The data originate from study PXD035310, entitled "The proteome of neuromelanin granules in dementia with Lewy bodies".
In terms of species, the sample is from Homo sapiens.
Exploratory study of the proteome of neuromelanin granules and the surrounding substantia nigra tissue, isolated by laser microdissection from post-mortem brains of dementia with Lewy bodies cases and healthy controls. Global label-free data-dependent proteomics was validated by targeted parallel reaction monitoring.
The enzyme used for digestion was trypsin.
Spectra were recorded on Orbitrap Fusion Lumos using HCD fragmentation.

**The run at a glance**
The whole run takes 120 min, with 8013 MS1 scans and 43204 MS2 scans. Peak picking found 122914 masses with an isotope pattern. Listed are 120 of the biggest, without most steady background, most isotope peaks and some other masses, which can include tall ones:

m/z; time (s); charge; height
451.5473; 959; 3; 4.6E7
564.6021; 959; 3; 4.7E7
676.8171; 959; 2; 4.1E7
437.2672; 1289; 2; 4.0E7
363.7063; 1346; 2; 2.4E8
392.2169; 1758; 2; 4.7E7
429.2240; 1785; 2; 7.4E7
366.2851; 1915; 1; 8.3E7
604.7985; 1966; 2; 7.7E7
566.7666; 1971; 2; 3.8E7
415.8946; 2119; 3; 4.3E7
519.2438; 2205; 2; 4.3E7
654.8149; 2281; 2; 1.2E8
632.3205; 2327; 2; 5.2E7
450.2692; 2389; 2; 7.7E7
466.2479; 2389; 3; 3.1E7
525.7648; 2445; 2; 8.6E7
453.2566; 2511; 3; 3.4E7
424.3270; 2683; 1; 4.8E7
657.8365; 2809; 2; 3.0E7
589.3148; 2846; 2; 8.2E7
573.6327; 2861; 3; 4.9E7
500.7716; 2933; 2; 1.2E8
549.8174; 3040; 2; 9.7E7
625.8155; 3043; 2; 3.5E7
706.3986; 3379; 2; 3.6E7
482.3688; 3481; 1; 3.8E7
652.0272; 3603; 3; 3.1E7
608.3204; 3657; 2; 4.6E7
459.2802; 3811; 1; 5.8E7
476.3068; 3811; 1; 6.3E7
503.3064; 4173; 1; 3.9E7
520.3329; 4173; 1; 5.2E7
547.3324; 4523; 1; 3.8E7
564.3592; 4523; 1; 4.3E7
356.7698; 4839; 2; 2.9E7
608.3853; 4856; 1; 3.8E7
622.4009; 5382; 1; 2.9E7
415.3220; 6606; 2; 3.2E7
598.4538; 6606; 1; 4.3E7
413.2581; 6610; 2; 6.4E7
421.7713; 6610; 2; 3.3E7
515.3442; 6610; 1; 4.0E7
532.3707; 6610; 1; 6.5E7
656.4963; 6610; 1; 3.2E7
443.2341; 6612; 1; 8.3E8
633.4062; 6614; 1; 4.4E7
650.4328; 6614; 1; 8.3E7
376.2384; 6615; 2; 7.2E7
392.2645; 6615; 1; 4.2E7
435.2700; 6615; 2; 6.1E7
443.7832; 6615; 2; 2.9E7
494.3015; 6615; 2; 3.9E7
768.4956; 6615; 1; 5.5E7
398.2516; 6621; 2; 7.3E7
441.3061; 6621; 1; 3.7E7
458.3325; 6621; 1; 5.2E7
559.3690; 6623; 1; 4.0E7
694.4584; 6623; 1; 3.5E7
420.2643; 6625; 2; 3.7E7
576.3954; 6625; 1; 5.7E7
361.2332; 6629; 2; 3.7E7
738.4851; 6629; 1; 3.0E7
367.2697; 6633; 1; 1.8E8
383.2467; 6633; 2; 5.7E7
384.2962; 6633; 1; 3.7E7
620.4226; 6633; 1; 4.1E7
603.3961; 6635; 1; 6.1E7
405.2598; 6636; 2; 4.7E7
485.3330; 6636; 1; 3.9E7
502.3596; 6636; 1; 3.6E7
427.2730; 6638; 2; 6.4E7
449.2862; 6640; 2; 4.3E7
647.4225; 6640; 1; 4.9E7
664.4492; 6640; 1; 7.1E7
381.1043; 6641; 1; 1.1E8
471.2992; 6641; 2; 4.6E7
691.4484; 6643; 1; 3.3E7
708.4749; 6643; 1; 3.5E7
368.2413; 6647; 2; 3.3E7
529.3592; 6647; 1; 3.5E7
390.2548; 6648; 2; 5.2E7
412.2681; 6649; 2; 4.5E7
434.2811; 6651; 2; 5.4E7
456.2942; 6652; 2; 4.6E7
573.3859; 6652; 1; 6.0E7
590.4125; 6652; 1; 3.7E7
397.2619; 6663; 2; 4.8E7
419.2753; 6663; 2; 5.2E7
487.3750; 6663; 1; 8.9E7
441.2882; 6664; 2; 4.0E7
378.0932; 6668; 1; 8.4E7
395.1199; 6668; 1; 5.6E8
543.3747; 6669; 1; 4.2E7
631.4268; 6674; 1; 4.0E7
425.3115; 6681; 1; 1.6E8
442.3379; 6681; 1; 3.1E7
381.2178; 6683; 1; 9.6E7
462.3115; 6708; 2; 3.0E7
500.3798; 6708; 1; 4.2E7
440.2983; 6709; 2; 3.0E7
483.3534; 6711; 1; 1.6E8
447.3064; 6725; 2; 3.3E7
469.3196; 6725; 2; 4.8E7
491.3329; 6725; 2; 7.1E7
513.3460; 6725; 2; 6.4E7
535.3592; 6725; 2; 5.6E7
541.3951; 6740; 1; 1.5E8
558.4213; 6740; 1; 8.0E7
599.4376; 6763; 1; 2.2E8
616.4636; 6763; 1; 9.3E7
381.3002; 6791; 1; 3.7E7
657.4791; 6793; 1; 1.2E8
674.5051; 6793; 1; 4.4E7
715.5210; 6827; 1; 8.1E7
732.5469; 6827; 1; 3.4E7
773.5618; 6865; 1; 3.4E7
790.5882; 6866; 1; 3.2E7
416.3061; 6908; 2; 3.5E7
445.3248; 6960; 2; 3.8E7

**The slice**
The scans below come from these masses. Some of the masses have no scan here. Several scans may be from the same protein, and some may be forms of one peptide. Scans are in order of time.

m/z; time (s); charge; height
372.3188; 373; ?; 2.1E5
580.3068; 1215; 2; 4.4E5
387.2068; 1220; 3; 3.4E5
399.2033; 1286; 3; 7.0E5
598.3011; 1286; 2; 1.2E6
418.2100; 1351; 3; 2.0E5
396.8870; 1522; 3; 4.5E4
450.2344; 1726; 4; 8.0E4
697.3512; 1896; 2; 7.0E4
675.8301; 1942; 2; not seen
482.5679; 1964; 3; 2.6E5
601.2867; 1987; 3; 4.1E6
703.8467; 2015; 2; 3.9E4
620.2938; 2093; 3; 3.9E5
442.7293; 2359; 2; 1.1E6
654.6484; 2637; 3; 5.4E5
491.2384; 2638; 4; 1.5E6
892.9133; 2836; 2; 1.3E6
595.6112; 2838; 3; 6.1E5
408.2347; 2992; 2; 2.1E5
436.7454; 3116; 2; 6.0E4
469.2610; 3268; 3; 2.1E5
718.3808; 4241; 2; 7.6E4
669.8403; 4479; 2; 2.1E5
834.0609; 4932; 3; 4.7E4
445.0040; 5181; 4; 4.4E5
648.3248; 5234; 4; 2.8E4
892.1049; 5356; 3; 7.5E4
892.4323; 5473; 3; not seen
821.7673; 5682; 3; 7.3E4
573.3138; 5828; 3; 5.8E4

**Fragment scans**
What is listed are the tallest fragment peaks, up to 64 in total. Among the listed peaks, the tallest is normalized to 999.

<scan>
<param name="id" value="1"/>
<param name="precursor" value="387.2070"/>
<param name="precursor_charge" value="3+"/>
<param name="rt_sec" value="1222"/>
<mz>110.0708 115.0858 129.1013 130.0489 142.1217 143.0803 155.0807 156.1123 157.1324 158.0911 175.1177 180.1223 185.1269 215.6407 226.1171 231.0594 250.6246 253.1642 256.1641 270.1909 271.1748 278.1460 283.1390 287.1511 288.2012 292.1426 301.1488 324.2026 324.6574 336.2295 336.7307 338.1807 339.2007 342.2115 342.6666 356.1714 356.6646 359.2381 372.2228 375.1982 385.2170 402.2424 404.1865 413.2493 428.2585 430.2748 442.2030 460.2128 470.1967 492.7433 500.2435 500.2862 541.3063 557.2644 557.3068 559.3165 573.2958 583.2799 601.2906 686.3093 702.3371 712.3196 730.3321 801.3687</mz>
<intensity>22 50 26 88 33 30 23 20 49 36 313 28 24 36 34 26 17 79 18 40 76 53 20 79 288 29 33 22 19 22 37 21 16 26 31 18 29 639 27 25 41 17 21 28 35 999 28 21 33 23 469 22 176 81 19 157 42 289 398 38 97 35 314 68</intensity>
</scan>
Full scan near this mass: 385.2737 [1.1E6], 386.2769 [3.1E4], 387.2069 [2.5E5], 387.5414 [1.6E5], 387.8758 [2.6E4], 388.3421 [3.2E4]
Peaks accounted for:
175.1177 y(1) +R
288.2012 y(2) +I
359.2381 y(3) +A
180.1223 y(3)++
430.2748 y(4) +A
215.6407 y(4)++
559.3165 y(5) +E
270.1909 b(2) +LR
385.2170 b(3) +D
500.2435 b(4) +D
250.6246 b(4)++
601.2906 b(5) +T
301.1488 b(5)++
730.3321 b(6) +E
801.3687 b(7) +A
158.0911 y(1)-NH3
271.1748 y(2)-NH3
342.2115 y(3)-NH3
413.2493 y(4)-NH3
541.3063 y(5)-H2O
253.1642 b(2)-NH3
583.2799 b(5)-H2O
292.1426 b(5)-H2O++
712.3196 b(6)-H2O
356.6646 b(6)-H2O++
573.2958 a(5)
702.3371 a(6)
115.0858 int AA-CO
143.0803 int AA
157.1324 int AI-CO
185.1269 int AI
231.0594 int DD
256.1641 int AAI
Plausible peptides:
#1 LRDDTEAAIR - confident, 99%

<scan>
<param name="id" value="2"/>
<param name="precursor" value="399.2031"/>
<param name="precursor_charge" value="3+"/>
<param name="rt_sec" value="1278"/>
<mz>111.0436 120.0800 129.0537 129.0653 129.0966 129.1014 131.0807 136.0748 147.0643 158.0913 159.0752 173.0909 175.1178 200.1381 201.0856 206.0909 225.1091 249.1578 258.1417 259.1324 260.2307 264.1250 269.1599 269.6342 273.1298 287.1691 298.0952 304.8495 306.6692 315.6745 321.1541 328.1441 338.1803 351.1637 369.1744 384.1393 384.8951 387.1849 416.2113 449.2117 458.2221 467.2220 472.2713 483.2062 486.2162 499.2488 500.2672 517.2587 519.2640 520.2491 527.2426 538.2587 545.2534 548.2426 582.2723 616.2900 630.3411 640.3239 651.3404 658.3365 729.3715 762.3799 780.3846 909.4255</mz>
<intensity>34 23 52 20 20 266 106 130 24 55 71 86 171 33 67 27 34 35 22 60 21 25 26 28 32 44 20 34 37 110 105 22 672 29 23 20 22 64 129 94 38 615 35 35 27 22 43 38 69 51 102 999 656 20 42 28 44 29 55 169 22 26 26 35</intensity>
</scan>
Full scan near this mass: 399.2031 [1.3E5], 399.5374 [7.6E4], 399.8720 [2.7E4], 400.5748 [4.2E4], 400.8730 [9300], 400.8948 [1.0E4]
Peaks accounted for:
175.1178 y(1) +R
338.1803 y(2) +Y
467.2220 y(3) +E
538.2587 y(4) +A
269.6342 y(4)++
651.3404 y(5) +I
780.3846 y(6) +E
909.4255 y(7) +E
519.2640 y(8)++ +K
159.0752 b(2) +SA
287.1691 b(3) +K
416.2113 b(4) +E
545.2534 b(5) +E
273.1298 b(5)++
658.3365 b(6) +I
729.3715 b(7) +A
158.0913 y(1)-NH3
321.1541 y(2)-NH3
449.2117 y(3)-H2O
225.1091 y(3)-H2O++
520.2491 y(4)-H2O
762.3799 y(6)-H2O
269.1599 b(3)-H2O
527.2426 b(5)-H2O
264.1250 b(5)-H2O++
640.3239 b(6)-H2O
131.0807 a(2)
517.2587 a(5)
630.3411 a(6)
173.0909 int AE-CO
200.1381 int AK
201.0856 int AE
258.1417 int KE
369.1744 int KEE-H2O
387.1849 int KEE
458.2221 int AKEE
500.2672 int KEEI
136.0748 imm Y
Plausible peptides:
#1 SAKEEIAEYR - confident, 99%

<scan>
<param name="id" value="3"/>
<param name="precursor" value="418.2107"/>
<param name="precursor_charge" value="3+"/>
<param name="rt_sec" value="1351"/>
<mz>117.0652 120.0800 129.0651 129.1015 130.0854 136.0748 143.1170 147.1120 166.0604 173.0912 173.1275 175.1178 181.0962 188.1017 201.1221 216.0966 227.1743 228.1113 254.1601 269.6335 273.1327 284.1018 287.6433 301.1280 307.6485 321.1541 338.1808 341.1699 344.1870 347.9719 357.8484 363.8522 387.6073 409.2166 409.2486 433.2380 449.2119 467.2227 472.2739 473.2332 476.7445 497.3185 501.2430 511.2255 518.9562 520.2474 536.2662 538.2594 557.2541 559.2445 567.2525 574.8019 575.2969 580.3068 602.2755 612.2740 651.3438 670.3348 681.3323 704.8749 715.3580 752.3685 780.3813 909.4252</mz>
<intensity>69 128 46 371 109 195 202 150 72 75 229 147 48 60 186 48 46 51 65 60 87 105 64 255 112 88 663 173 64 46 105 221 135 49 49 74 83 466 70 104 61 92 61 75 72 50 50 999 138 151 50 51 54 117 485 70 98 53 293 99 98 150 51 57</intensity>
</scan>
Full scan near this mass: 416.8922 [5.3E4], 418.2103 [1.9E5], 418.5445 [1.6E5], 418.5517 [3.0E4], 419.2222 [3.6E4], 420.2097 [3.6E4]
Against scan 2, this peptide measures about 57.02 Da heavier. Shared peaks include that scan's y(1), y(2), y(3), y(4), y(4)++, y(5), y(6) and y(7). Moved by the same mass: scan 2's b(2) to 216.0966, b(3) to 344.1870, b(4) to 473.2332, b(5) to 602.2755, b(6) to 715.3580.
Peaks accounted for:
175.1178 y(1) +R
338.1808 y(2) +Y
467.2227 y(3) +E
538.2594 y(4) +A
269.6335 y(4)++
651.3438 y(5) +I
780.3813 y(6) +E
909.4252 y(7) +E
216.0966 b(2) +(cam)-SA
344.1870 b(3) +K
473.2332 b(4) +E
602.2755 b(5) +E
715.3580 b(6) +I
321.1541 y(2)-NH3
449.2119 y(3)-H2O
520.2474 y(4)-H2O
117.0652 a(1)
188.1017 a(2)
136.0748 imm Y
Plausible peptides:
#1 (cam)-SAKEEIAEYR - possible, 60%
#2 something unlisted - possible, 40%

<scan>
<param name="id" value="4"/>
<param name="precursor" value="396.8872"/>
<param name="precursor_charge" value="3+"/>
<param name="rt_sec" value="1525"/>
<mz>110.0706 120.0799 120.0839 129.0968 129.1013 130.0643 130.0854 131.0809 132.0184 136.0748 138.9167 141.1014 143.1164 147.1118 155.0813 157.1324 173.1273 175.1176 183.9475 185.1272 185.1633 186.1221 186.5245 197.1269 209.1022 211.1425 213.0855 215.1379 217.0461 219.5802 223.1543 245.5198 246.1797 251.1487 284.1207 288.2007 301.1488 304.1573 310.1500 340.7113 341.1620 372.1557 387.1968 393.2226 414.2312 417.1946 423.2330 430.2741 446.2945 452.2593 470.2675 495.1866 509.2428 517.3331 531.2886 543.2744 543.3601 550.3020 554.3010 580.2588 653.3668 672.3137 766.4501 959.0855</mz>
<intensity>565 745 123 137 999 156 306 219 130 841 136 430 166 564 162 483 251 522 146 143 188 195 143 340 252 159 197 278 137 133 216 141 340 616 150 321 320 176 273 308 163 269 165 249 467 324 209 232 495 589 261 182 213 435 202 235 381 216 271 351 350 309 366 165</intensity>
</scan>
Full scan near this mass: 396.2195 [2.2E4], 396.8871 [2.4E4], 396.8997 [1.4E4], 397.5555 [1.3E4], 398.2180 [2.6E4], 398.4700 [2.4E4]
Peaks accounted for:
147.1118 y(1) +K
246.1797 y(2) +V
446.2945 y(4) +SL
517.3331 y(5) +A
186.1221 b(1) +(cam)-K
301.1488 b(2) +D
414.2312 b(3) +I
543.2744 b(4) +E
672.3137 b(5) +E
129.1013 y(1)-H2O
130.0854 y(1)-NH3
215.1379 y(4)-NH3++
284.1207 b(2)-NH3
Plausible peptides:
#1 (cam)-KDIEEASLVK - possible, 50%
#2 K(cam)DIEEASLVK - unlikely, 20%
#3 something unlisted - unlikely, 30%

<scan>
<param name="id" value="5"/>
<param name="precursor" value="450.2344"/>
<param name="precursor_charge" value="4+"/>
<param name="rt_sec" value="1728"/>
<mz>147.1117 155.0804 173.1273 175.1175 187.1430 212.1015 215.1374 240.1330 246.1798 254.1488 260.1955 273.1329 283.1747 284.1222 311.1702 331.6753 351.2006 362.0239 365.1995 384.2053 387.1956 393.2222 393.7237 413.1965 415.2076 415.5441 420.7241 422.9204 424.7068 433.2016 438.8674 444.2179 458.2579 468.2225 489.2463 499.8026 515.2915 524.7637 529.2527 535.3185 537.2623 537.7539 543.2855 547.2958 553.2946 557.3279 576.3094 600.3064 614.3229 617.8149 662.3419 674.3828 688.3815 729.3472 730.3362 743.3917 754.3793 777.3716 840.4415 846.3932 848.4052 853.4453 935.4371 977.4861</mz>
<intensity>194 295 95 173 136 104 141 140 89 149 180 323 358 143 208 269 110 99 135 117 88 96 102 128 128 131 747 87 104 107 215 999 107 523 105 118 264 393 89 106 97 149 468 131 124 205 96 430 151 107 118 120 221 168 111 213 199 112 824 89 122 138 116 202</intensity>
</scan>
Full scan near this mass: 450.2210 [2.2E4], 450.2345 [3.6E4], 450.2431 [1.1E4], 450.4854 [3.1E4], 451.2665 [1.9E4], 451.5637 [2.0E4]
Peaks accounted for:
147.1117 y(1) +K
246.1798 y(2) +V
662.3419 y(5) +VE(cam)M
331.6753 y(5)++
848.4052 y(7) +GE
424.7068 y(7)++
387.1956 b(3) +RTE
444.2179 b(4) +G
543.2855 b(5) +V
600.3064 b(6) +G
754.3793 b(8) +PG
853.4453 b(9) +V
515.2915 a(5)
212.1015 int GPG
254.1488 int VGP
284.1222 int PGE
311.1702 int GVGP
351.2006 int PGVP
537.2623 int PGVPGE
Plausible peptides:
#1 RTEGVGPGVPGEVE(cam)MVK - unlikely, 35%
#2 RTEGVGPGVPGEVEM(cam)VK - unlikely, 35%
#3 something unlisted - unlikely, 30%

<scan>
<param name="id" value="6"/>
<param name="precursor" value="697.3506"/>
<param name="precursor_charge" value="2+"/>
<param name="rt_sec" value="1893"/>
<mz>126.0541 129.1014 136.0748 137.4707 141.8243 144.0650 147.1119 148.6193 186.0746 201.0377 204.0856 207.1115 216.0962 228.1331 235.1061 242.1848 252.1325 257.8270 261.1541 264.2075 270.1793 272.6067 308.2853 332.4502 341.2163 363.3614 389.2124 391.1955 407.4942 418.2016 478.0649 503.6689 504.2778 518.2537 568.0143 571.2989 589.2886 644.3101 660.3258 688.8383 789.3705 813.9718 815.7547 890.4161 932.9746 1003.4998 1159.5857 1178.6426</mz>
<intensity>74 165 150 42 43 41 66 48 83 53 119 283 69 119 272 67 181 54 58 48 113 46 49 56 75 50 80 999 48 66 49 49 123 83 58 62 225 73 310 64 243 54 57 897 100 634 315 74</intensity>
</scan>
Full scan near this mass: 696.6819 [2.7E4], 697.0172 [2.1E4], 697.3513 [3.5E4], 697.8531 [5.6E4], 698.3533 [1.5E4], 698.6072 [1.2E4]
Peaks accounted for:
147.1119 y(1) +K
261.1541 y(2) +N
389.2124 y(3) +Q
518.2537 y(4) +E
589.2886 y(5) +A
660.3258 y(6) +A
789.3705 y(7) +E
890.4161 y(8) +T
1003.4998 y(9) +L
1159.5857 y(10) +K(fo)
235.1061 b(2) +YA
391.1955 b(3) +K(fo)
504.2778 b(4) +L
129.1014 y(1)-H2O
207.1115 a(2)
688.8383 precursor-NH3++
228.1331 int AK(fo)
242.1848 int K(fo)L-CO
270.1793 int K(fo)L
341.2163 int AK(fo)L
136.0748 imm Y
Plausible peptides:
#1 YAK(fo)LTEAAEQNK - probable, 90%

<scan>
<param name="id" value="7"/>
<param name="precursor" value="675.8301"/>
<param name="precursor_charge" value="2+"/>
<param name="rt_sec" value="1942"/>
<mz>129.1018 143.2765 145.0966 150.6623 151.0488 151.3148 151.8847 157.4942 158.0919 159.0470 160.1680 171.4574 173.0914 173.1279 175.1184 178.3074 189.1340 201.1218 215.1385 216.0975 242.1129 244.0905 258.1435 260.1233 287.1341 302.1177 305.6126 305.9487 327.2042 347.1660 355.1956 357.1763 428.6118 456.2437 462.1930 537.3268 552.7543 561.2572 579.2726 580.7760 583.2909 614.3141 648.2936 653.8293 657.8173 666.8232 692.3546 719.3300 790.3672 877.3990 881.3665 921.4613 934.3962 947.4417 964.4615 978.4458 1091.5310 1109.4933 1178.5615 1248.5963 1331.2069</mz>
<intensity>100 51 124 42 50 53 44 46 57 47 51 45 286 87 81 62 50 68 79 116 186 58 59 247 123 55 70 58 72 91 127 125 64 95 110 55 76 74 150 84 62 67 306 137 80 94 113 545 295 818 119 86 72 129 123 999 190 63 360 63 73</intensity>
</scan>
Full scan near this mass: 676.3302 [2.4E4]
Peaks accounted for:
175.1184 y(1) +R
347.1660 y(3) +GN(deam)
462.1930 y(4) +D
561.2572 y(5) +V
648.2936 y(6) +S
719.3300 y(7) +A
790.3672 y(8) +A
877.3990 y(9) +S
978.4458 y(10) +T
1091.5310 y(11) +L
1178.5615 y(12) +S
173.0914 b(2) +TA
260.1233 b(3) +S
158.0919 y(1)-NH3
580.7760 y(12)-H2O++
242.1129 b(3)-H2O
355.1956 b(4)-H2O
456.2437 b(5)-H2O
614.3141 b(7)-H2O
145.0966 a(2)
666.8232 precursor-H2O++
173.1279 int SL-CO
201.1218 int SL
215.1385 int LT
258.1435 int ASV
Plausible peptides:
#1 TASLTSAASVDGN(deam)R - probable, 95%

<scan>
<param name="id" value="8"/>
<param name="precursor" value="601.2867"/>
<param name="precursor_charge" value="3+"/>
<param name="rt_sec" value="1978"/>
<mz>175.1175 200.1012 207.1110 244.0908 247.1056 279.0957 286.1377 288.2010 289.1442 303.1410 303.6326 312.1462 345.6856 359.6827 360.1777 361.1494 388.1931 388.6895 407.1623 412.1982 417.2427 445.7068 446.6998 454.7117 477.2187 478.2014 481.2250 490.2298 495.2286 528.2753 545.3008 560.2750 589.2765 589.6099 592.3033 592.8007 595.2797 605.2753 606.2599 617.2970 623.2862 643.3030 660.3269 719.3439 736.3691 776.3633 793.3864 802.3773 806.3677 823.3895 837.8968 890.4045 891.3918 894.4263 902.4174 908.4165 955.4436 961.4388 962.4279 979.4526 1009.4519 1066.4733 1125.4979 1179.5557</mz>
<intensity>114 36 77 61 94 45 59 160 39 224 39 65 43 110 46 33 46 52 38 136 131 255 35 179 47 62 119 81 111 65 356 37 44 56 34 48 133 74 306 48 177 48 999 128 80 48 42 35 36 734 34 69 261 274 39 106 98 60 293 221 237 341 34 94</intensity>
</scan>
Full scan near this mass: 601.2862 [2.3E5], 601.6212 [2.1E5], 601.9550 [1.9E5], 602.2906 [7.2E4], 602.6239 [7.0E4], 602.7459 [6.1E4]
Peaks accounted for:
175.1175 y(1) +R
288.2010 y(2) +I
417.2427 y(3) +E
545.3008 y(4) +Q
660.3269 y(5) +D
823.3895 y(6) +Y
412.1982 y(6)++
894.4263 y(7) +A
1009.4519 y(8) +D
1066.4733 y(9) +G
1179.5557 y(10) +L
200.1012 b(2) +QA
495.2286 b(5) +SHA
623.2862 b(6) +Q
312.1462 b(6)++
736.3691 b(7) +L
793.3864 b(8) +G
908.4165 b(9) +D
454.7117 b(9)++
979.4526 b(10) +A
490.2298 b(10)++
528.2753 y(4)-NH3
643.3030 y(5)-NH3
806.3677 y(6)-NH3
407.1623 b(4)-NH3
477.2187 b(5)-H2O
478.2014 b(5)-NH3
605.2753 b(6)-H2O
606.2599 b(6)-NH3
303.1410 b(6)-H2O++
303.6326 b(6)-NH3++
719.3439 b(7)-NH3
359.6827 b(7)-H2O++
360.1777 b(7)-NH3++
776.3633 b(8)-NH3
388.1931 b(8)-H2O++
388.6895 b(8)-NH3++
890.4045 b(9)-H2O
891.3918 b(9)-NH3
445.7068 b(9)-H2O++
961.4388 b(10)-H2O
962.4279 b(10)-NH3
481.2250 b(10)-H2O++
1125.4979 b(11)-NH3
595.2797 precursor-H2O+++
244.0908 int DQ
279.0957 int YD
286.1377 int LGD
Plausible peptides:
#1 QASHAQLGDAYDQEIR - confident, 99%

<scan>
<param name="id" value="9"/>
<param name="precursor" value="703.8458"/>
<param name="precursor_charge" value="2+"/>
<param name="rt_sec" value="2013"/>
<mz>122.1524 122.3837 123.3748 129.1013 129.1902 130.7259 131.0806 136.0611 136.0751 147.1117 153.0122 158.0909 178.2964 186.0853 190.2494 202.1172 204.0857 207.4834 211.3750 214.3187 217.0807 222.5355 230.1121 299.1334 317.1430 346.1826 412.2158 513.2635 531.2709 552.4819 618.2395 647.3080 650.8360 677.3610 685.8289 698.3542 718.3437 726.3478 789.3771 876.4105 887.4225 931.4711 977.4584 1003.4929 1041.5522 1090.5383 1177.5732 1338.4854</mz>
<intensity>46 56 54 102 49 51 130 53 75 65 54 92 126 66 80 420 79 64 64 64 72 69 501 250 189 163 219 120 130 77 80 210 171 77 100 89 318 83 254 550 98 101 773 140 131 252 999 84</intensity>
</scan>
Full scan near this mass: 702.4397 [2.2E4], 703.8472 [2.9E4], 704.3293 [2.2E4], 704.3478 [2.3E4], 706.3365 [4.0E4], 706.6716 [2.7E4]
Peaks accounted for:
346.1826 y(3) +GNR
647.3080 y(6) +SVD
718.3437 y(7) +A
789.3771 y(8) +A
876.4105 y(9) +S
977.4584 y(10) +T
1090.5383 y(11) +L
1177.5732 y(12) +S
230.1121 b(2) +(cam)-TA
317.1430 b(3) +S
531.2709 b(5) +LT
158.0909 y(1)-NH3
299.1334 b(3)-H2O
412.2158 b(4)-H2O
513.2635 b(5)-H2O
131.0806 a(1)
202.1172 a(2)
Plausible peptides:
#1 (cam)-TASLTSAASVDGNR - possible, 50%
#2 something unlisted - possible, 50%

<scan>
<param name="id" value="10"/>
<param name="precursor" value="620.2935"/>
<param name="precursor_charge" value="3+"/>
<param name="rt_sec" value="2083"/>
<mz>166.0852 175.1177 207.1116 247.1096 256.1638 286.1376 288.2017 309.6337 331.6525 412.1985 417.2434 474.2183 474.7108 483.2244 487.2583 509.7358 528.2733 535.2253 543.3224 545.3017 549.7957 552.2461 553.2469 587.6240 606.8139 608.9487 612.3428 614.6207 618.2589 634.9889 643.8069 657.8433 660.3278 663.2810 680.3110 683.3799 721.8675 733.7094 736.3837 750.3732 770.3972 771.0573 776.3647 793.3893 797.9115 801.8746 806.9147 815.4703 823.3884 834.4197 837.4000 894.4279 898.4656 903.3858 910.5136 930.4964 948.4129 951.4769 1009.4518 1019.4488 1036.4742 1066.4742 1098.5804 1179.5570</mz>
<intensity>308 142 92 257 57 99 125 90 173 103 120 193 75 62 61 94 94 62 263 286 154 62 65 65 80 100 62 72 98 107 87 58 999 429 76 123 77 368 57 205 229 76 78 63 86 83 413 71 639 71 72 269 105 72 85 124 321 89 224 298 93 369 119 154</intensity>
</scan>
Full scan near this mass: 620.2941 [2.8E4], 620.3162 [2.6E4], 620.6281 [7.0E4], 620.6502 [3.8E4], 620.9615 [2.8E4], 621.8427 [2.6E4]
Peaks accounted for:
175.1177 y(1) +R
288.2017 y(2) +I
417.2434 y(3) +E
545.3017 y(4) +Q
660.3278 y(5) +D
823.3884 y(6) +Y
412.1985 y(6)++
894.4279 y(7) +A
1009.4518 y(8) +D
1066.4742 y(9) +G
1179.5570 y(10) +L
801.8746 y(14)++
837.4000 y(15)++ +A
552.2461 b(5)
680.3110 b(6) +Q
793.3893 b(7) +L
483.2244 b(9)++ +GD
1036.4742 b(10) +A
528.2733 y(4)-NH3
535.2253 b(5)-NH3
663.2810 b(6)-NH3
331.6525 b(6)-H2O++
776.3647 b(7)-NH3
948.4129 b(9)-NH3
474.2183 b(9)-H2O++
474.7108 b(9)-NH3++
1019.4488 b(10)-NH3
509.7358 b(10)-H2O++
614.6207 precursor-NH3+++
286.1376 int LGD
Plausible peptides:
#1 (cam)-QASHAQLGDAYDQEIR - unlikely, 30%
#2 QASH(cam)AQLGDAYDQEIR - unlikely, 20%
#3 something unlisted - possible, 50%

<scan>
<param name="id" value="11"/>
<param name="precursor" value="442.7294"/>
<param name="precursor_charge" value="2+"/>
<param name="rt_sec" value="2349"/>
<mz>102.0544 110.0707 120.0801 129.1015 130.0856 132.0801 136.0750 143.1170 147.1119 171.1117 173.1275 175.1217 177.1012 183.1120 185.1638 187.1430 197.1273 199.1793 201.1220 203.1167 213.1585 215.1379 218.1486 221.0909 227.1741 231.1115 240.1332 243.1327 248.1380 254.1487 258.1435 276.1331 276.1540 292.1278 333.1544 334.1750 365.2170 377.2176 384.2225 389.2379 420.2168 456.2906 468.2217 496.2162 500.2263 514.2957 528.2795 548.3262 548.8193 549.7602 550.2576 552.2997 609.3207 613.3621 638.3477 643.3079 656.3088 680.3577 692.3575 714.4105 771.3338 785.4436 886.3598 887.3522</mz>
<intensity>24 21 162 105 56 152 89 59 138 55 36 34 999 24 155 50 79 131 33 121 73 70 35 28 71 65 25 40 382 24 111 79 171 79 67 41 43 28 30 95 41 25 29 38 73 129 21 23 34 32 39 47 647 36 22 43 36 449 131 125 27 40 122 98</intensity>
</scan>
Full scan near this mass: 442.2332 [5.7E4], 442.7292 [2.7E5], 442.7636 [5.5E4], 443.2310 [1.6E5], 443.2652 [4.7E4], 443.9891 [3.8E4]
Peaks accounted for:
147.1119 y(1) +K
276.1540 y(2) +E
389.2379 y(3) +I
552.2997 y(4) +Y
609.3207 y(5) +G
680.3577 y(6) +A
276.1331 b(2) +(cam)-FA
333.1544 b(3) +G
496.2162 b(4) +Y
129.1015 y(1)-H2O
130.0856 y(1)-NH3
258.1435 y(2)-H2O
177.1012 a(1)
248.1380 a(2)
468.2217 a(4)
215.1379 int IE-CO
221.0909 int GY
243.1327 int IE
292.1278 int AGY
334.1750 int GYI
102.0544 imm E
120.0801 imm F
136.0750 imm Y
Plausible peptides:
#1 (cam)-FAGYIEK - probable, 85%
#2 something unlisted - unlikely, 15%

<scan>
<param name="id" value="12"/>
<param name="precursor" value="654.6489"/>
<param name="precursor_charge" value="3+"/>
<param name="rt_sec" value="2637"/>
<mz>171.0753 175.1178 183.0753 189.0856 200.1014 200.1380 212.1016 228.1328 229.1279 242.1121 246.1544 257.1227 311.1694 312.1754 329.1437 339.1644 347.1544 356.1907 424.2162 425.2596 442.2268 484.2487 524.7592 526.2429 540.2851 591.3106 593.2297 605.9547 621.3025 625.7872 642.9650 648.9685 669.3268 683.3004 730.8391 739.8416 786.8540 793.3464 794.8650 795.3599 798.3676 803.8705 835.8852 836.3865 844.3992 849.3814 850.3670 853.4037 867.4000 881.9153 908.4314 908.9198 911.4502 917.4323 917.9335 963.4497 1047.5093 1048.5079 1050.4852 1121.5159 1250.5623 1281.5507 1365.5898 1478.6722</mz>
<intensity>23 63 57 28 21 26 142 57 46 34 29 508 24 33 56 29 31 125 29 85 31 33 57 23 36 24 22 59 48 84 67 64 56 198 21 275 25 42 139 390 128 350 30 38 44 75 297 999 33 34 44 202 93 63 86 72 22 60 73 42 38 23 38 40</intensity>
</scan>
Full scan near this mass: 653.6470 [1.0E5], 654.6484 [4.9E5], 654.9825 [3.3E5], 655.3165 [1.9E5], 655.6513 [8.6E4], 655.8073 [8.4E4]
Peaks accounted for:
175.1178 y(1) +R
312.1754 y(2) +H
425.2596 y(3) +I
540.2851 y(4) +D
669.3268 y(5) +E
798.3676 y(6) +E
911.4502 y(7) +L
1048.5079 y(8) +H
524.7592 y(8)++
1250.5623 y(10) +SD
625.7872 y(10)++
1365.5898 y(11) +D
683.3004 y(11)++
1478.6722 y(12) +L
739.8416 y(12)++
803.8705 y(13)++ +Q
853.4037 y(14)++ +V
917.4323 y(15)++ +Q
257.1227 b(2) +(cam)-AQ
356.1907 b(3) +V
484.2487 b(4) +Q
526.2429 b(9)++
730.8391 y(12)-H2O++
794.8650 y(13)-H2O++
795.3599 y(13)-NH3++
844.3992 y(14)-H2O++
908.4314 y(15)-H2O++
908.9198 y(15)-NH3++
339.1644 b(3)-NH3
229.1279 a(2)
648.9685 precursor-NH3+++
200.1380 int QV-CO
228.1328 int QV
917.9335 y(15)++ M+1
Plausible peptides:
#1 (cam)-AQVQLDSDHLEEDIHR - probable, 85%
#2 something unlisted - unlikely, 15%

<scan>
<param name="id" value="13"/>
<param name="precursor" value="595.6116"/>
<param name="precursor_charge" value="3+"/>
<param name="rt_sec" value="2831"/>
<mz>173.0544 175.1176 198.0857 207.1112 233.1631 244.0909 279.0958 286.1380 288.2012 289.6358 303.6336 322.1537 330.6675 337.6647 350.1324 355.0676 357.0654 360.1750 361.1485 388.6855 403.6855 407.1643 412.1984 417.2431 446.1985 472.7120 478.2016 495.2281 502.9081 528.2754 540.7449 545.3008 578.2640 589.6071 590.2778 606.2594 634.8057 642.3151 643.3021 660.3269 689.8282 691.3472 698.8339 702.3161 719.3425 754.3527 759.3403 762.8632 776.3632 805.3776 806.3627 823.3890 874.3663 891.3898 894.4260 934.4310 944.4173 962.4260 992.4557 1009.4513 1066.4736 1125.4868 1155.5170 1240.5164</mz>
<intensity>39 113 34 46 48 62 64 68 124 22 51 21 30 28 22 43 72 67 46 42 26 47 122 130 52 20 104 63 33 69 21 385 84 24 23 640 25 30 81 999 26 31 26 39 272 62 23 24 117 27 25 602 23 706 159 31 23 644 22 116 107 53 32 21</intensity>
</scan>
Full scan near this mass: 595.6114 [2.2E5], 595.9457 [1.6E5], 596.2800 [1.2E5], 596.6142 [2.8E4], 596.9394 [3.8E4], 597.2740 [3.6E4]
Relative to scan 8, the neutral mass is about 17.03 Da lighter. The peaks in common include scan 8's y(3), y(4), y(5), y(6), y(6)++, y(7), y(8) and y(9). Moved by the same mass, divided by the ion's charge: that scan's b(5) to 478.2016, b(6) to 606.2594, b(6)++ to 303.6336, b(7) to 719.3425, b(8) to 776.3632.
Peaks accounted for:
175.1176 y(1) +R
288.2012 y(2) +I
417.2431 y(3) +E
545.3008 y(4) +Q
660.3269 y(5) +D
330.6675 y(5)++
823.3890 y(6) +Y
412.1984 y(6)++
894.4260 y(7) +A
1009.4513 y(8) +D
1066.4736 y(9) +G
590.2778 y(10)++ +L
689.8282 y(12)++ +AQ
407.1643 b(4)
478.2016 b(5) +A
606.2594 b(6) +Q
303.6336 b(6)++
719.3425 b(7) +L
360.1750 b(7)++
776.3632 b(8) +G
388.6855 b(8)++
891.3898 b(9) +D
446.1985 b(9)++
962.4260 b(10) +A
1125.4868 b(11) +Y
1240.5164 b(12) +D
528.2754 y(4)-NH3
642.3151 y(5)-H2O
643.3021 y(5)-NH3
322.1537 y(5)-NH3++
805.3776 y(6)-H2O
806.3627 y(6)-NH3
403.6855 y(6)-NH3++
702.3161 b(7)-NH3
759.3403 b(8)-NH3
874.3663 b(9)-NH3
944.4173 b(10)-H2O
472.7120 b(10)-H2O++
578.2640 a(6)
691.3472 a(7)
934.4310 a(10)
589.6071 precursor-H2O+++
173.0544 int GD
244.0909 int DQ
279.0958 int YD
286.1380 int LGD
350.1324 int DAY
Plausible peptides:
#1 (pyro)-QASHAQLGDAYDQEIR - confident, 99%

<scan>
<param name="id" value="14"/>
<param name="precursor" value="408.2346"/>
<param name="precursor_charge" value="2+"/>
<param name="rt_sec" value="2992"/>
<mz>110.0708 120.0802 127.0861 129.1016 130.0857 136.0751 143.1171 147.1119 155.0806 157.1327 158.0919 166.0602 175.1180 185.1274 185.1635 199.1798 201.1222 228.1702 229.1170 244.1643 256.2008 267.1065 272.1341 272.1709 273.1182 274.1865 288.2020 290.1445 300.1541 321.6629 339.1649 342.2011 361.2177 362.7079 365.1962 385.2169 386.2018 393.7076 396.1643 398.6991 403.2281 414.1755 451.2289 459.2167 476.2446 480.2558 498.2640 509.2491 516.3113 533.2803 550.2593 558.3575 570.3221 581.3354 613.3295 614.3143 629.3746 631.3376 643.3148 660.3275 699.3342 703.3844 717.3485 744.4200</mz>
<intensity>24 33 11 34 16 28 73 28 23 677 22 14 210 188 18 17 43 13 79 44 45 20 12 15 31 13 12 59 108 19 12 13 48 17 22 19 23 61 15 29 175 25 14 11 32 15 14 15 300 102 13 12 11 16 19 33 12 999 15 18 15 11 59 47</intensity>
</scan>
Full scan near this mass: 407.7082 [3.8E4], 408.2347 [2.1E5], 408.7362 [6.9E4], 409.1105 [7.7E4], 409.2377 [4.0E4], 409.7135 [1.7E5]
Peaks accounted for:
175.1180 y(1) +R
290.1445 y(2) +D
403.2281 y(3) +L
516.3113 y(4) +L
631.3376 y(5) +D
744.4200 y(6) +L
185.1274 b(2) +AL
300.1541 b(3) +D
158.0919 y(1)-NH3
272.1341 y(2)-H2O
273.1182 y(2)-NH3
385.2169 y(3)-H2O
386.2018 y(3)-NH3
613.3295 y(5)-H2O
614.3143 y(5)-NH3
157.1327 a(2)
201.1222 int LD-CO
229.1170 int LD
342.2011 int LDL
Plausible peptides:
#1 ALDLLDR - confident, 98%

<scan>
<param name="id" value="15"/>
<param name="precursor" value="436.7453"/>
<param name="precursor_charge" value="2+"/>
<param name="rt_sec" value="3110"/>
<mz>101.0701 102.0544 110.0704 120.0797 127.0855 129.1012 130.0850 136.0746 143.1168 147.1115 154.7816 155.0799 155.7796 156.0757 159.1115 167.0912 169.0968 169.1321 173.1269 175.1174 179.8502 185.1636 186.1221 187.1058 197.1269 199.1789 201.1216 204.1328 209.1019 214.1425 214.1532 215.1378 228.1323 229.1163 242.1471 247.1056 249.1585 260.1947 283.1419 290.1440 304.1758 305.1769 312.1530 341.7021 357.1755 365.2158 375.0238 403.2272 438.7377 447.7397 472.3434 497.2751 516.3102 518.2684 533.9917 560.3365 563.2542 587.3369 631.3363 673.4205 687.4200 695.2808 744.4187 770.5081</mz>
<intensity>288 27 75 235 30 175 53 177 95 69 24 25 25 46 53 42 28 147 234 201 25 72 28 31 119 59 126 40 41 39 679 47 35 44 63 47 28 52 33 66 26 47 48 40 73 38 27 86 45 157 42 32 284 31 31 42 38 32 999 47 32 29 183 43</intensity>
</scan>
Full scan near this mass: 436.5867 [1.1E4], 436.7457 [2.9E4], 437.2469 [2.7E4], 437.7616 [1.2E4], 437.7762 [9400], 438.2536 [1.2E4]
Relative to scan 14, this peptide measures about 57.02 Da heavier. The peaks in common include scan 14's y(1), y(2), y(3), y(4), y(5) and y(6). Shifted by that mass: that scan's b(2) to 242.1471, b(3) to 357.1755.
Peaks accounted for:
175.1174 y(1) +R
290.1440 y(2) +D
403.2272 y(3) +L
516.3102 y(4) +L
631.3363 y(5) +D
744.4187 y(6) +L
242.1471 b(2) +(cam)-AL
357.1755 b(3) +D
101.0701 a(1)
214.1532 a(2)
201.1216 int LD-CO
229.1163 int LD
Plausible peptides:
#1 (cam)-ALDLLDR - probable, 90%

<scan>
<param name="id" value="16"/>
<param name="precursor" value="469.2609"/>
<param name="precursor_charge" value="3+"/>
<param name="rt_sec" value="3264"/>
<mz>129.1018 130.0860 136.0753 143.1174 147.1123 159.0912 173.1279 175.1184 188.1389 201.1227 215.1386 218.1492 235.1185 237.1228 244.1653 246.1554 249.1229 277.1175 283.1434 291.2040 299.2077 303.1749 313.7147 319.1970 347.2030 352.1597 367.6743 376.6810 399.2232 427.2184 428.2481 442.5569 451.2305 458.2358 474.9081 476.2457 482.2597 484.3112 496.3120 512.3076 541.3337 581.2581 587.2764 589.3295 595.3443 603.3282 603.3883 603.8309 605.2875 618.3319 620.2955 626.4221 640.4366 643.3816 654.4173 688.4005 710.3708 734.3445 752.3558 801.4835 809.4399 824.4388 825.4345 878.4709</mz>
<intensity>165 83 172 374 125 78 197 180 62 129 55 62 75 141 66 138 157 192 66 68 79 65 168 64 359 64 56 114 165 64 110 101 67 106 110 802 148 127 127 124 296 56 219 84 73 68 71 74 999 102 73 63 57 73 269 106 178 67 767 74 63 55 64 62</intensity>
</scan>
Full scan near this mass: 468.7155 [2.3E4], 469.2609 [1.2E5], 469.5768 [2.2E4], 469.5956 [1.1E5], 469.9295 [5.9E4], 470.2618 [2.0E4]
Peaks accounted for:
175.1184 y(1) +R
246.1554 y(2) +A
347.2030 y(3) +T
476.2457 y(4) +E
605.2875 y(5) +E
752.3558 y(6) +F
376.6810 y(6)++
618.3319 y(10)++
299.2077 b(2) +(cam)-LK
428.2481 b(3) +E
541.3337 b(4) +L
654.4173 b(5) +I
801.4835 b(6) +F
458.2358 y(4)-H2O
587.2764 y(5)-H2O
734.3445 y(6)-H2O
367.6743 y(6)-H2O++
319.1970 b(5)-NH3++
143.1174 a(1)
626.4221 a(5)
249.1229 int FE-CO
277.1175 int FE
484.3112 int KELI
Plausible peptides:
#1 (cam)-LKELIFEETAR - probable, 85%
#2 something unlisted - unlikely, 15%

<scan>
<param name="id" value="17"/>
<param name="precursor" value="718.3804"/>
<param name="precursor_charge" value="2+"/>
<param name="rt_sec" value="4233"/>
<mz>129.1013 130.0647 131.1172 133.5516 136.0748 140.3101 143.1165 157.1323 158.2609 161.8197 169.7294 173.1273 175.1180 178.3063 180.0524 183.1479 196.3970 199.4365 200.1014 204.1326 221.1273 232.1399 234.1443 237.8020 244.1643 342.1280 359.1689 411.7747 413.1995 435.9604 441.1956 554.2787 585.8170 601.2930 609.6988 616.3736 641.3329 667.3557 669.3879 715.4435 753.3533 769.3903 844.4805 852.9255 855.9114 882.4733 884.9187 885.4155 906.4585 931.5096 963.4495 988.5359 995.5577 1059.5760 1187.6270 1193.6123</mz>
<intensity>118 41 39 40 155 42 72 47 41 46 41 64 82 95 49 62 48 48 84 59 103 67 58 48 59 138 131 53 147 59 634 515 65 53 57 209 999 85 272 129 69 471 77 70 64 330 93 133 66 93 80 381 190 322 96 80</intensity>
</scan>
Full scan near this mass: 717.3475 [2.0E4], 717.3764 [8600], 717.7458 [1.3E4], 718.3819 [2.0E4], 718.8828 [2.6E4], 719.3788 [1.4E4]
Peaks accounted for:
175.1180 y(1) +R
641.3329 y(6)
769.3903 y(7) +Q
882.4733 y(8) +L
995.5577 y(9) +L
342.1280 b(3) +Q(-nh3)TE
441.1956 b(4) +V
554.2787 b(5) +L
667.3557 b(6) +L
413.1995 a(4)
Plausible peptides:
#1 Q(-nh3)TEVLLQPNPSAR - likely, 70%
#2 something unlisted - unlikely, 30%

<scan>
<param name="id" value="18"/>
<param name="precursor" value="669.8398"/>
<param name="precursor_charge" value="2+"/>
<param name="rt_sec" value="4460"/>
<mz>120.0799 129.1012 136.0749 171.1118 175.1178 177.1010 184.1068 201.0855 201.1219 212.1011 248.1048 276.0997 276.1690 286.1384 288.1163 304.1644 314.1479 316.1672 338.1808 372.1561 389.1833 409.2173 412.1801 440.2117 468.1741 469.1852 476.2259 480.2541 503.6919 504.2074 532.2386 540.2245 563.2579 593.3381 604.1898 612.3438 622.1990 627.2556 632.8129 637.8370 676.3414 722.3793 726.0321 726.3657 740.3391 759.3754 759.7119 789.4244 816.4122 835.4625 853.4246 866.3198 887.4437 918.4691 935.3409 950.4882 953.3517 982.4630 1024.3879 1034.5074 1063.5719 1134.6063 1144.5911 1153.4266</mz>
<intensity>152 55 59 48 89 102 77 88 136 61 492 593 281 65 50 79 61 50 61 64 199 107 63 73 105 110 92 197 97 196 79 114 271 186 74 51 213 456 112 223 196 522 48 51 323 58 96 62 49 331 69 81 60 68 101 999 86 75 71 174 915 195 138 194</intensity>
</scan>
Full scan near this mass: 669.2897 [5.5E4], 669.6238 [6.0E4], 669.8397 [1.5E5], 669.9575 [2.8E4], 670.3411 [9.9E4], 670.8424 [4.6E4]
Peaks accounted for:
175.1178 y(1) +R
338.1808 y(2) +Y
409.2173 y(3) +A
480.2541 y(4) +A
593.3381 y(5) +I
722.3793 y(6) +E
835.4625 y(7) +I
950.4882 y(8) +D
1063.5719 y(9) +L
1134.6063 y(10) +A
276.0997 b(2) +(cam)-M(ox)A
389.1833 b(3) +L
504.2074 b(4) +D
212.1011 b(2)-CH4SO
440.2117 b(4)-CH4SO
248.1048 a(2)
637.8370 precursor-CH4SO++
136.0749 imm Y
Plausible peptides:
#1 (cam)-M(ox)ALDIEIAAYR - probable, 90%

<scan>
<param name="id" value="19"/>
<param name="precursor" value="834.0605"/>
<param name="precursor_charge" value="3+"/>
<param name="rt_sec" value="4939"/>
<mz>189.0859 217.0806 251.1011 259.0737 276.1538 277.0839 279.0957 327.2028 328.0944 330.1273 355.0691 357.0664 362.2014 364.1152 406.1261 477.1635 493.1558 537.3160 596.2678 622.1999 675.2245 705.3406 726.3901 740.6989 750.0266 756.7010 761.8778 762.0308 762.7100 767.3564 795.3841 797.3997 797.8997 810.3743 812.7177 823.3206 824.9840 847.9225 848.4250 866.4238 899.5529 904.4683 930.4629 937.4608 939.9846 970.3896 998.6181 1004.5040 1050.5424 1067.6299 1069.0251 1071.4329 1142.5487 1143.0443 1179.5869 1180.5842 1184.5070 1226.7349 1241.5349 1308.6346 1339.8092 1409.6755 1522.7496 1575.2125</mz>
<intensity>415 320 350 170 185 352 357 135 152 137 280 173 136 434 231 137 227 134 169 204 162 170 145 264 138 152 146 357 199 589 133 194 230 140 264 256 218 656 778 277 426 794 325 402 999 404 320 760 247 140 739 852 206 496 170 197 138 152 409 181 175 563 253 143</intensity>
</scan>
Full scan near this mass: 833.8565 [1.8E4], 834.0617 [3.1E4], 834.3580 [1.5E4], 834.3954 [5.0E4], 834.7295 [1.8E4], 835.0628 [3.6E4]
Peaks accounted for:
276.1538 y(2) +EK
767.3564 y(6)
866.4238 y(7) +V
937.4608 y(8) +A
1050.5424 y(9) +L
1179.5869 y(10) +E
1308.6346 y(11) +E
1409.6755 y(12) +T
705.3406 y(12)++
1522.7496 y(13) +I
761.8778 y(13)++
797.3997 y(14)++ +A
847.9225 y(15)++ +T
904.4683 y(16)++ +L
939.9846 y(17)++ +A
1004.5040 y(18)++ +E
1069.0251 y(19)++ +E
1142.5487 y(20)++ +M(ox)
762.0308 y(20)+++
217.0806 b(2) +SE
364.1152 b(3) +M(ox)
493.1558 b(4) +E
622.1999 b(5) +E
675.2245 b(6)-H2O
189.0859 a(2)
812.7177 precursor-CH4SO+++
259.0737 int EM(ox)-H2O
277.0839 int EM(ox)
330.1273 int EEA
406.1261 int EM(ox)E
477.1635 int M(ox)EEA
797.8997 y(14)++ M+1
848.4250 y(15)++ M+1
1143.0443 y(20)++ M+1
1180.5842 y(10) M+1
Plausible peptides:
#1 SEM(ox)EEALTAITEELAVSM(ox)KEEK - confident, 99%
Probable second peptide in the scan: DYFGLTFC(cam)DADSQK, charge 2, m/z 833.86; its peaks: b(2) 279.0957, y(3) 362.2014, b(5) 596.2678, y(7) 823.3206, y(8) 970.3896, y(9) 1071.4329, y(11) 1241.5349

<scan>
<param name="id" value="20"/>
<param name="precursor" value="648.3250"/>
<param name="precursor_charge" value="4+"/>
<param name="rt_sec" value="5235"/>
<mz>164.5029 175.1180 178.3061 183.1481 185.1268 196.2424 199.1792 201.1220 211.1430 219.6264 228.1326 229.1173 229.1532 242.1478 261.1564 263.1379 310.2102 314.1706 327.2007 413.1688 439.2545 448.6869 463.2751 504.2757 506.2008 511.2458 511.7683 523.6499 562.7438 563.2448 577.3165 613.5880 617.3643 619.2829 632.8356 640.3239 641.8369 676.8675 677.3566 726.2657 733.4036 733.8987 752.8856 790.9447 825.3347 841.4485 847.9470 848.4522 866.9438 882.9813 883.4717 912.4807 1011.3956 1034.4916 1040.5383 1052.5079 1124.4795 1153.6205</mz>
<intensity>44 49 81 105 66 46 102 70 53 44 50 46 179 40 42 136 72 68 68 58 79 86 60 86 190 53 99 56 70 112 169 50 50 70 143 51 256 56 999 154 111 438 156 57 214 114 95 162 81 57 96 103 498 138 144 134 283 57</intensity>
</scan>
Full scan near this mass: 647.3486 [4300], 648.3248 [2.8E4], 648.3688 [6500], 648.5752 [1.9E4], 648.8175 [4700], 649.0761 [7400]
Peaks accounted for:
175.1180 y(1) +R
504.2757 y(4) +TVE
617.3643 y(5) +I
841.4485 y(7) +SH
912.4807 y(8) +A
1040.5383 y(9) +Q
1153.6205 y(10) +I
577.3165 y(10)++
641.8369 y(11)++ +Q(deam)
677.3566 y(12)++ +A
733.8987 y(13)++ +L
847.9470 y(15)++ +DL
883.4717 y(16)++ +A
726.2657 b(6)
825.3347 b(7) +V
413.1688 b(7)++
448.6869 b(8)++ +A
1011.3956 b(9) +D
506.2008 b(9)++
1124.4795 b(10) +L
562.7438 b(10)++
619.2829 b(11)++ +L
511.7683 y(9)-H2O++
632.8356 y(11)-H2O++
185.1268 int LA
201.1220 int TV
229.1173 int EV
242.1478 int IQ
314.1706 int LAQ(deam)
848.4522 y(15)++ M+1
Plausible peptides:
#1 SNHEEEVADLLAQ(deam)IQASHITVER - confident, 99%

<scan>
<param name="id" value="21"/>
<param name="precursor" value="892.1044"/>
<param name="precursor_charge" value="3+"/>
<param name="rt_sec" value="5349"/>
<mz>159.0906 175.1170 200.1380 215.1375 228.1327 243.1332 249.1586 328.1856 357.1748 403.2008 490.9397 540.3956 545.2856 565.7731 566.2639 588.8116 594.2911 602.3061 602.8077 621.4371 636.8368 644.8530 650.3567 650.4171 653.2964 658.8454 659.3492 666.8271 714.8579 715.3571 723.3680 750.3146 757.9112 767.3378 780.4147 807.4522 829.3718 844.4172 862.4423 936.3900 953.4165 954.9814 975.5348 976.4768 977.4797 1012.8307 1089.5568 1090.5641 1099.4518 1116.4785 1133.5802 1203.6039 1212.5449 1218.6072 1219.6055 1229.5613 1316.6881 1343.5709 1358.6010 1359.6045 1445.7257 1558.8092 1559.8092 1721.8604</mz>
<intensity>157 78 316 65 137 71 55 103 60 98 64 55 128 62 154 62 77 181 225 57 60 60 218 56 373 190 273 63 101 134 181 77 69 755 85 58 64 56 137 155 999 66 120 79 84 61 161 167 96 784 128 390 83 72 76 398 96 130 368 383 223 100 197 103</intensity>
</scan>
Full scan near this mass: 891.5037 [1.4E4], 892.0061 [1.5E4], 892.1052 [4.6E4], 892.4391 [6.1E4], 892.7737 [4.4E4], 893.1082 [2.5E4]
Peaks accounted for:
175.1170 y(1) +R
403.2008 y(3) +NN
566.2639 y(4) +Y
653.2964 y(5) +S
767.3378 y(6) +N
953.4165 y(7) +W
1116.4785 y(8) +Y
1229.5613 y(9) +L
1358.6010 y(10) +E
228.1327 b(2) +NI
650.3567 b(6)
1089.5568 b(10)
545.2856 b(10)++
1203.6039 b(11) +N
602.3061 b(11)++
1316.6881 b(12) +I
658.8454 b(12)++
1445.7257 b(13) +E
723.3680 b(13)++
1558.8092 b(14) +L
1721.8604 b(15) +Y
750.3146 y(6)-NH3
936.3900 y(7)-NH3
1099.4518 y(8)-NH3
1212.5449 y(9)-NH3
844.4172 b(8)-NH3
714.8579 b(13)-NH3++
200.1380 a(2)
215.1375 int IT
243.1332 int IE
357.1748 int NIE
159.0906 imm W
602.8077 b(11)++ M+1
659.3492 b(12)++ M+1
715.3571 b(13)-NH3++ M+1
1090.5641 b(10) M+1
1359.6045 y(10) M+1
Plausible peptides:
#1 NIITHAPNLDNIELYWNSYNNR - confident, 99%

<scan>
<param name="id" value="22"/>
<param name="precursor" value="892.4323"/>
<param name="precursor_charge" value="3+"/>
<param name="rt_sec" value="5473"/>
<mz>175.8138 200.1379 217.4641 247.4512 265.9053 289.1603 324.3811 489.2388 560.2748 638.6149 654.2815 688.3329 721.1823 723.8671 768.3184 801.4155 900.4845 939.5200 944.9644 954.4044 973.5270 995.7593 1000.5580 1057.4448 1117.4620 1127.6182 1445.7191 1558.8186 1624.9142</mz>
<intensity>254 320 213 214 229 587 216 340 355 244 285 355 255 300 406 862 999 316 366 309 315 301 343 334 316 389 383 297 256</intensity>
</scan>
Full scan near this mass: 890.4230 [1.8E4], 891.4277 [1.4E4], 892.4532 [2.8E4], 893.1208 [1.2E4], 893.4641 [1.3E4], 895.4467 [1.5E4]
Relative to scan 21, the neutral mass is about 0.98 Da heavier. Shared peaks include that scan's b(13) and b(14). Moved by the same mass: that scan's y(5) to 654.2815, y(6) to 768.3184, y(7) to 954.4044, y(8) to 1117.4620.
Peaks accounted for:
289.1603 y(2) +NR
654.2815 y(5) +SYN(deam)
768.3184 y(6) +N
954.4044 y(7) +W
1117.4620 y(8) +Y
1445.7191 b(13)
1558.8186 b(14) +L
200.1379 a(2)
Plausible peptides:
#1 NIITHAPNLDNIELYWNSYN(deam)NR - probable, 85%
#2 something unlisted - unlikely, 15%

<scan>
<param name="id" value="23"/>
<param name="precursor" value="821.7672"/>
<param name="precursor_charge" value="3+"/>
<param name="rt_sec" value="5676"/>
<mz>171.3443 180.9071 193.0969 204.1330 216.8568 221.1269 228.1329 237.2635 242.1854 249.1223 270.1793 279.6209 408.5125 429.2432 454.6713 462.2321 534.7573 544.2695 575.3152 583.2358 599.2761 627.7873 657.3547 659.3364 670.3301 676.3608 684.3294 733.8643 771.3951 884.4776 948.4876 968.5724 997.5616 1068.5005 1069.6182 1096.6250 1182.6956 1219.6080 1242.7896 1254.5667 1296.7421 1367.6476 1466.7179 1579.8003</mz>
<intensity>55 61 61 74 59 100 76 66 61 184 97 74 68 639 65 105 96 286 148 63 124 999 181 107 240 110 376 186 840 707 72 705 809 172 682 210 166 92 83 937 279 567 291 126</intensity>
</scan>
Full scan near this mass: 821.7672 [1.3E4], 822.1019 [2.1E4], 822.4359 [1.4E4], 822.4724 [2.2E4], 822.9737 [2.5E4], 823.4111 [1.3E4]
Peaks accounted for:
429.2432 y(4)
544.2695 y(5) +D
657.3547 y(6) +I
771.3951 y(7) +N
884.4776 y(8) +I
997.5616 y(9) +L
1096.6250 y(10) +V
462.2321 b(4)
1068.5005 b(9)
534.7573 b(9)++
599.2761 b(10)++ +E
1254.5667 b(11) +G
627.7873 b(11)++
1367.6476 b(12) +L
684.3294 b(12)++
1466.7179 b(13) +V
733.8643 b(13)++
1579.8003 b(14) +L
228.1329 int LN
270.1793 int GLV
Plausible peptides:
#1 YALNH(cam)PDTVEGLVLINIDPNAK - possible, 50%
#2 YALNHPD(cam)TVEGLVLINIDPNAK - unlikely, 15%
#3 something unlisted - unlikely, 35%

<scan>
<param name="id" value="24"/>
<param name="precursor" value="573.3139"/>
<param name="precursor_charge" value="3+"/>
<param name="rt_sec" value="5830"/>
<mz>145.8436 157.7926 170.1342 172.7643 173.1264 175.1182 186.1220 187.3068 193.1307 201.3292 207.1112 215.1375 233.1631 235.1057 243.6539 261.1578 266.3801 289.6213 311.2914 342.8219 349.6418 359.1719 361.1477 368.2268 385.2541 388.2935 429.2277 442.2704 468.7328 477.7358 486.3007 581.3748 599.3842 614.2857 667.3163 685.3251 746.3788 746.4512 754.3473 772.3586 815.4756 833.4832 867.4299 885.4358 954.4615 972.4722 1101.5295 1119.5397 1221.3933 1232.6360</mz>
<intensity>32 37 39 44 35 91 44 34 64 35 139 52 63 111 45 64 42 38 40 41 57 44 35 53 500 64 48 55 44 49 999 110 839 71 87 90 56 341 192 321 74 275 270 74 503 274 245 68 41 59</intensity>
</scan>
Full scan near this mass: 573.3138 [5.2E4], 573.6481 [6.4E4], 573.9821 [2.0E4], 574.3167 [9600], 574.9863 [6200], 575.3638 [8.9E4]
Peaks accounted for:
175.1182 y(1) +R
385.2541 y(3) +PL
193.1307 y(3)++
486.3007 y(4) +T
243.6539 y(4)++
599.3842 y(5) +L
746.4512 y(6) +F
833.4832 y(7) +S
614.2857 b(5)
685.3251 b(6) +A
772.3586 b(7) +S
885.4358 b(8) +I
972.4722 b(9) +S
1119.5397 b(10) +F
368.2268 y(3)-NH3
581.3748 y(5)-H2O
815.4756 y(7)-H2O
667.3163 b(6)-H2O
754.3473 b(7)-H2O
867.4299 b(8)-H2O
954.4615 b(9)-H2O
477.7358 b(9)-H2O++
1101.5295 b(10)-H2O
235.1057 a(2)
215.1375 int LT
233.1631 int FI-CO
261.1578 int FI
Plausible peptides:
#1 DFIHTASISFLTPLR - confident, 99%

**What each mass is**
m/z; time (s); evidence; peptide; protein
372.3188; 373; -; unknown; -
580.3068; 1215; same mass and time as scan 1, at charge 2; LRDDTEAAIR; NEFM
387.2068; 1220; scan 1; LRDDTEAAIR; NEFM
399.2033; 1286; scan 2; SAKEEIAEYR; NEFM
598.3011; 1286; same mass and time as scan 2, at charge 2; SAKEEIAEYR; NEFM
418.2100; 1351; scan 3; (cam)-SAKEEIAEYR (uncertain); NEFM, if the peptide is right
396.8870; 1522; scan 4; (cam)-KDIEEASLVK (uncertain); NEFM, if the peptide is right
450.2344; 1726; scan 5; RTEGVGPGVPGEVE(cam)MVK (only a guess); MAPK3, if the peptide is right
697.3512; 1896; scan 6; YAK(fo)LTEAAEQNK; NEFM
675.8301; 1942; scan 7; TASLTSAASVDGN(deam)R; NDRG2
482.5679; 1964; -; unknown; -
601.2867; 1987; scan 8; QASHAQLGDAYDQEIR; NEFM
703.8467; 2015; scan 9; (cam)-TASLTSAASVDGNR (uncertain); NDRG2, if the peptide is right
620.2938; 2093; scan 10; (cam)-QASHAQLGDAYDQEIR (only a guess); NEFM, if the peptide is right
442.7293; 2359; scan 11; (cam)-FAGYIEK; NEFM
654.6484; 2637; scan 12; (cam)-AQVQLDSDHLEEDIHR; NEFM
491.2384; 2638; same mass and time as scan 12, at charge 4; (cam)-AQVQLDSDHLEEDIHR; NEFM
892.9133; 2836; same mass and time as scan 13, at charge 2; (pyro)-QASHAQLGDAYDQEIR; NEFM
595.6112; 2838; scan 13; (pyro)-QASHAQLGDAYDQEIR; NEFM
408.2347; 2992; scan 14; ALDLLDR; MAPK3 (or a close relative)
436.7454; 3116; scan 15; (cam)-ALDLLDR; MAPK3 (or a close relative)
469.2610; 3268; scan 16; (cam)-LKELIFEETAR; MAPK1
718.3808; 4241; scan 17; Q(-nh3)TEVLLQPNPSAR (uncertain); SH3GLB2, if the peptide is right
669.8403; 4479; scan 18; (cam)-M(ox)ALDIEIAAYR; NEFM (or a close relative)
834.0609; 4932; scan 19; SEM(ox)EEALTAITEELAVSM(ox)KEEK; NEFM
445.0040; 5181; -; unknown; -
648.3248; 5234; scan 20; SNHEEEVADLLAQ(deam)IQASHITVER; NEFM
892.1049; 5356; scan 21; NIITHAPNLDNIELYWNSYNNR; NDRG2
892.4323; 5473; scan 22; NIITHAPNLDNIELYWNSYN(deam)NR; NDRG2
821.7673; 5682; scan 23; YALNH(cam)PDTVEGLVLINIDPNAK (uncertain); NDRG2, if the peptide is right
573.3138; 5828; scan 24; DFIHTASISFLTPLR; SH3GLB2

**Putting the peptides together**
- Scans 1, 2, 6, 8, 11, 12, 13, 18, 19 and 20: 9 peptides of Neurofilament medium polypeptide (NEFM, P07197). These scans cover residues 112-118, 140-155, 169-184, 195-204, 236-258, 296-307, 312-321, 392-402 and 467-488 of its 916 residues. 1 of the peptides could also come from a close relative. Scans 3, 4 and 10 may belong here too.
- Scans 7, 21 and 22: 2 peptides of Protein NDRG2 (NDRG2, Q9UN36). These scans cover residues 219-240 and 330-343 of its 371 residues. Scans 9 and 23 may belong here too.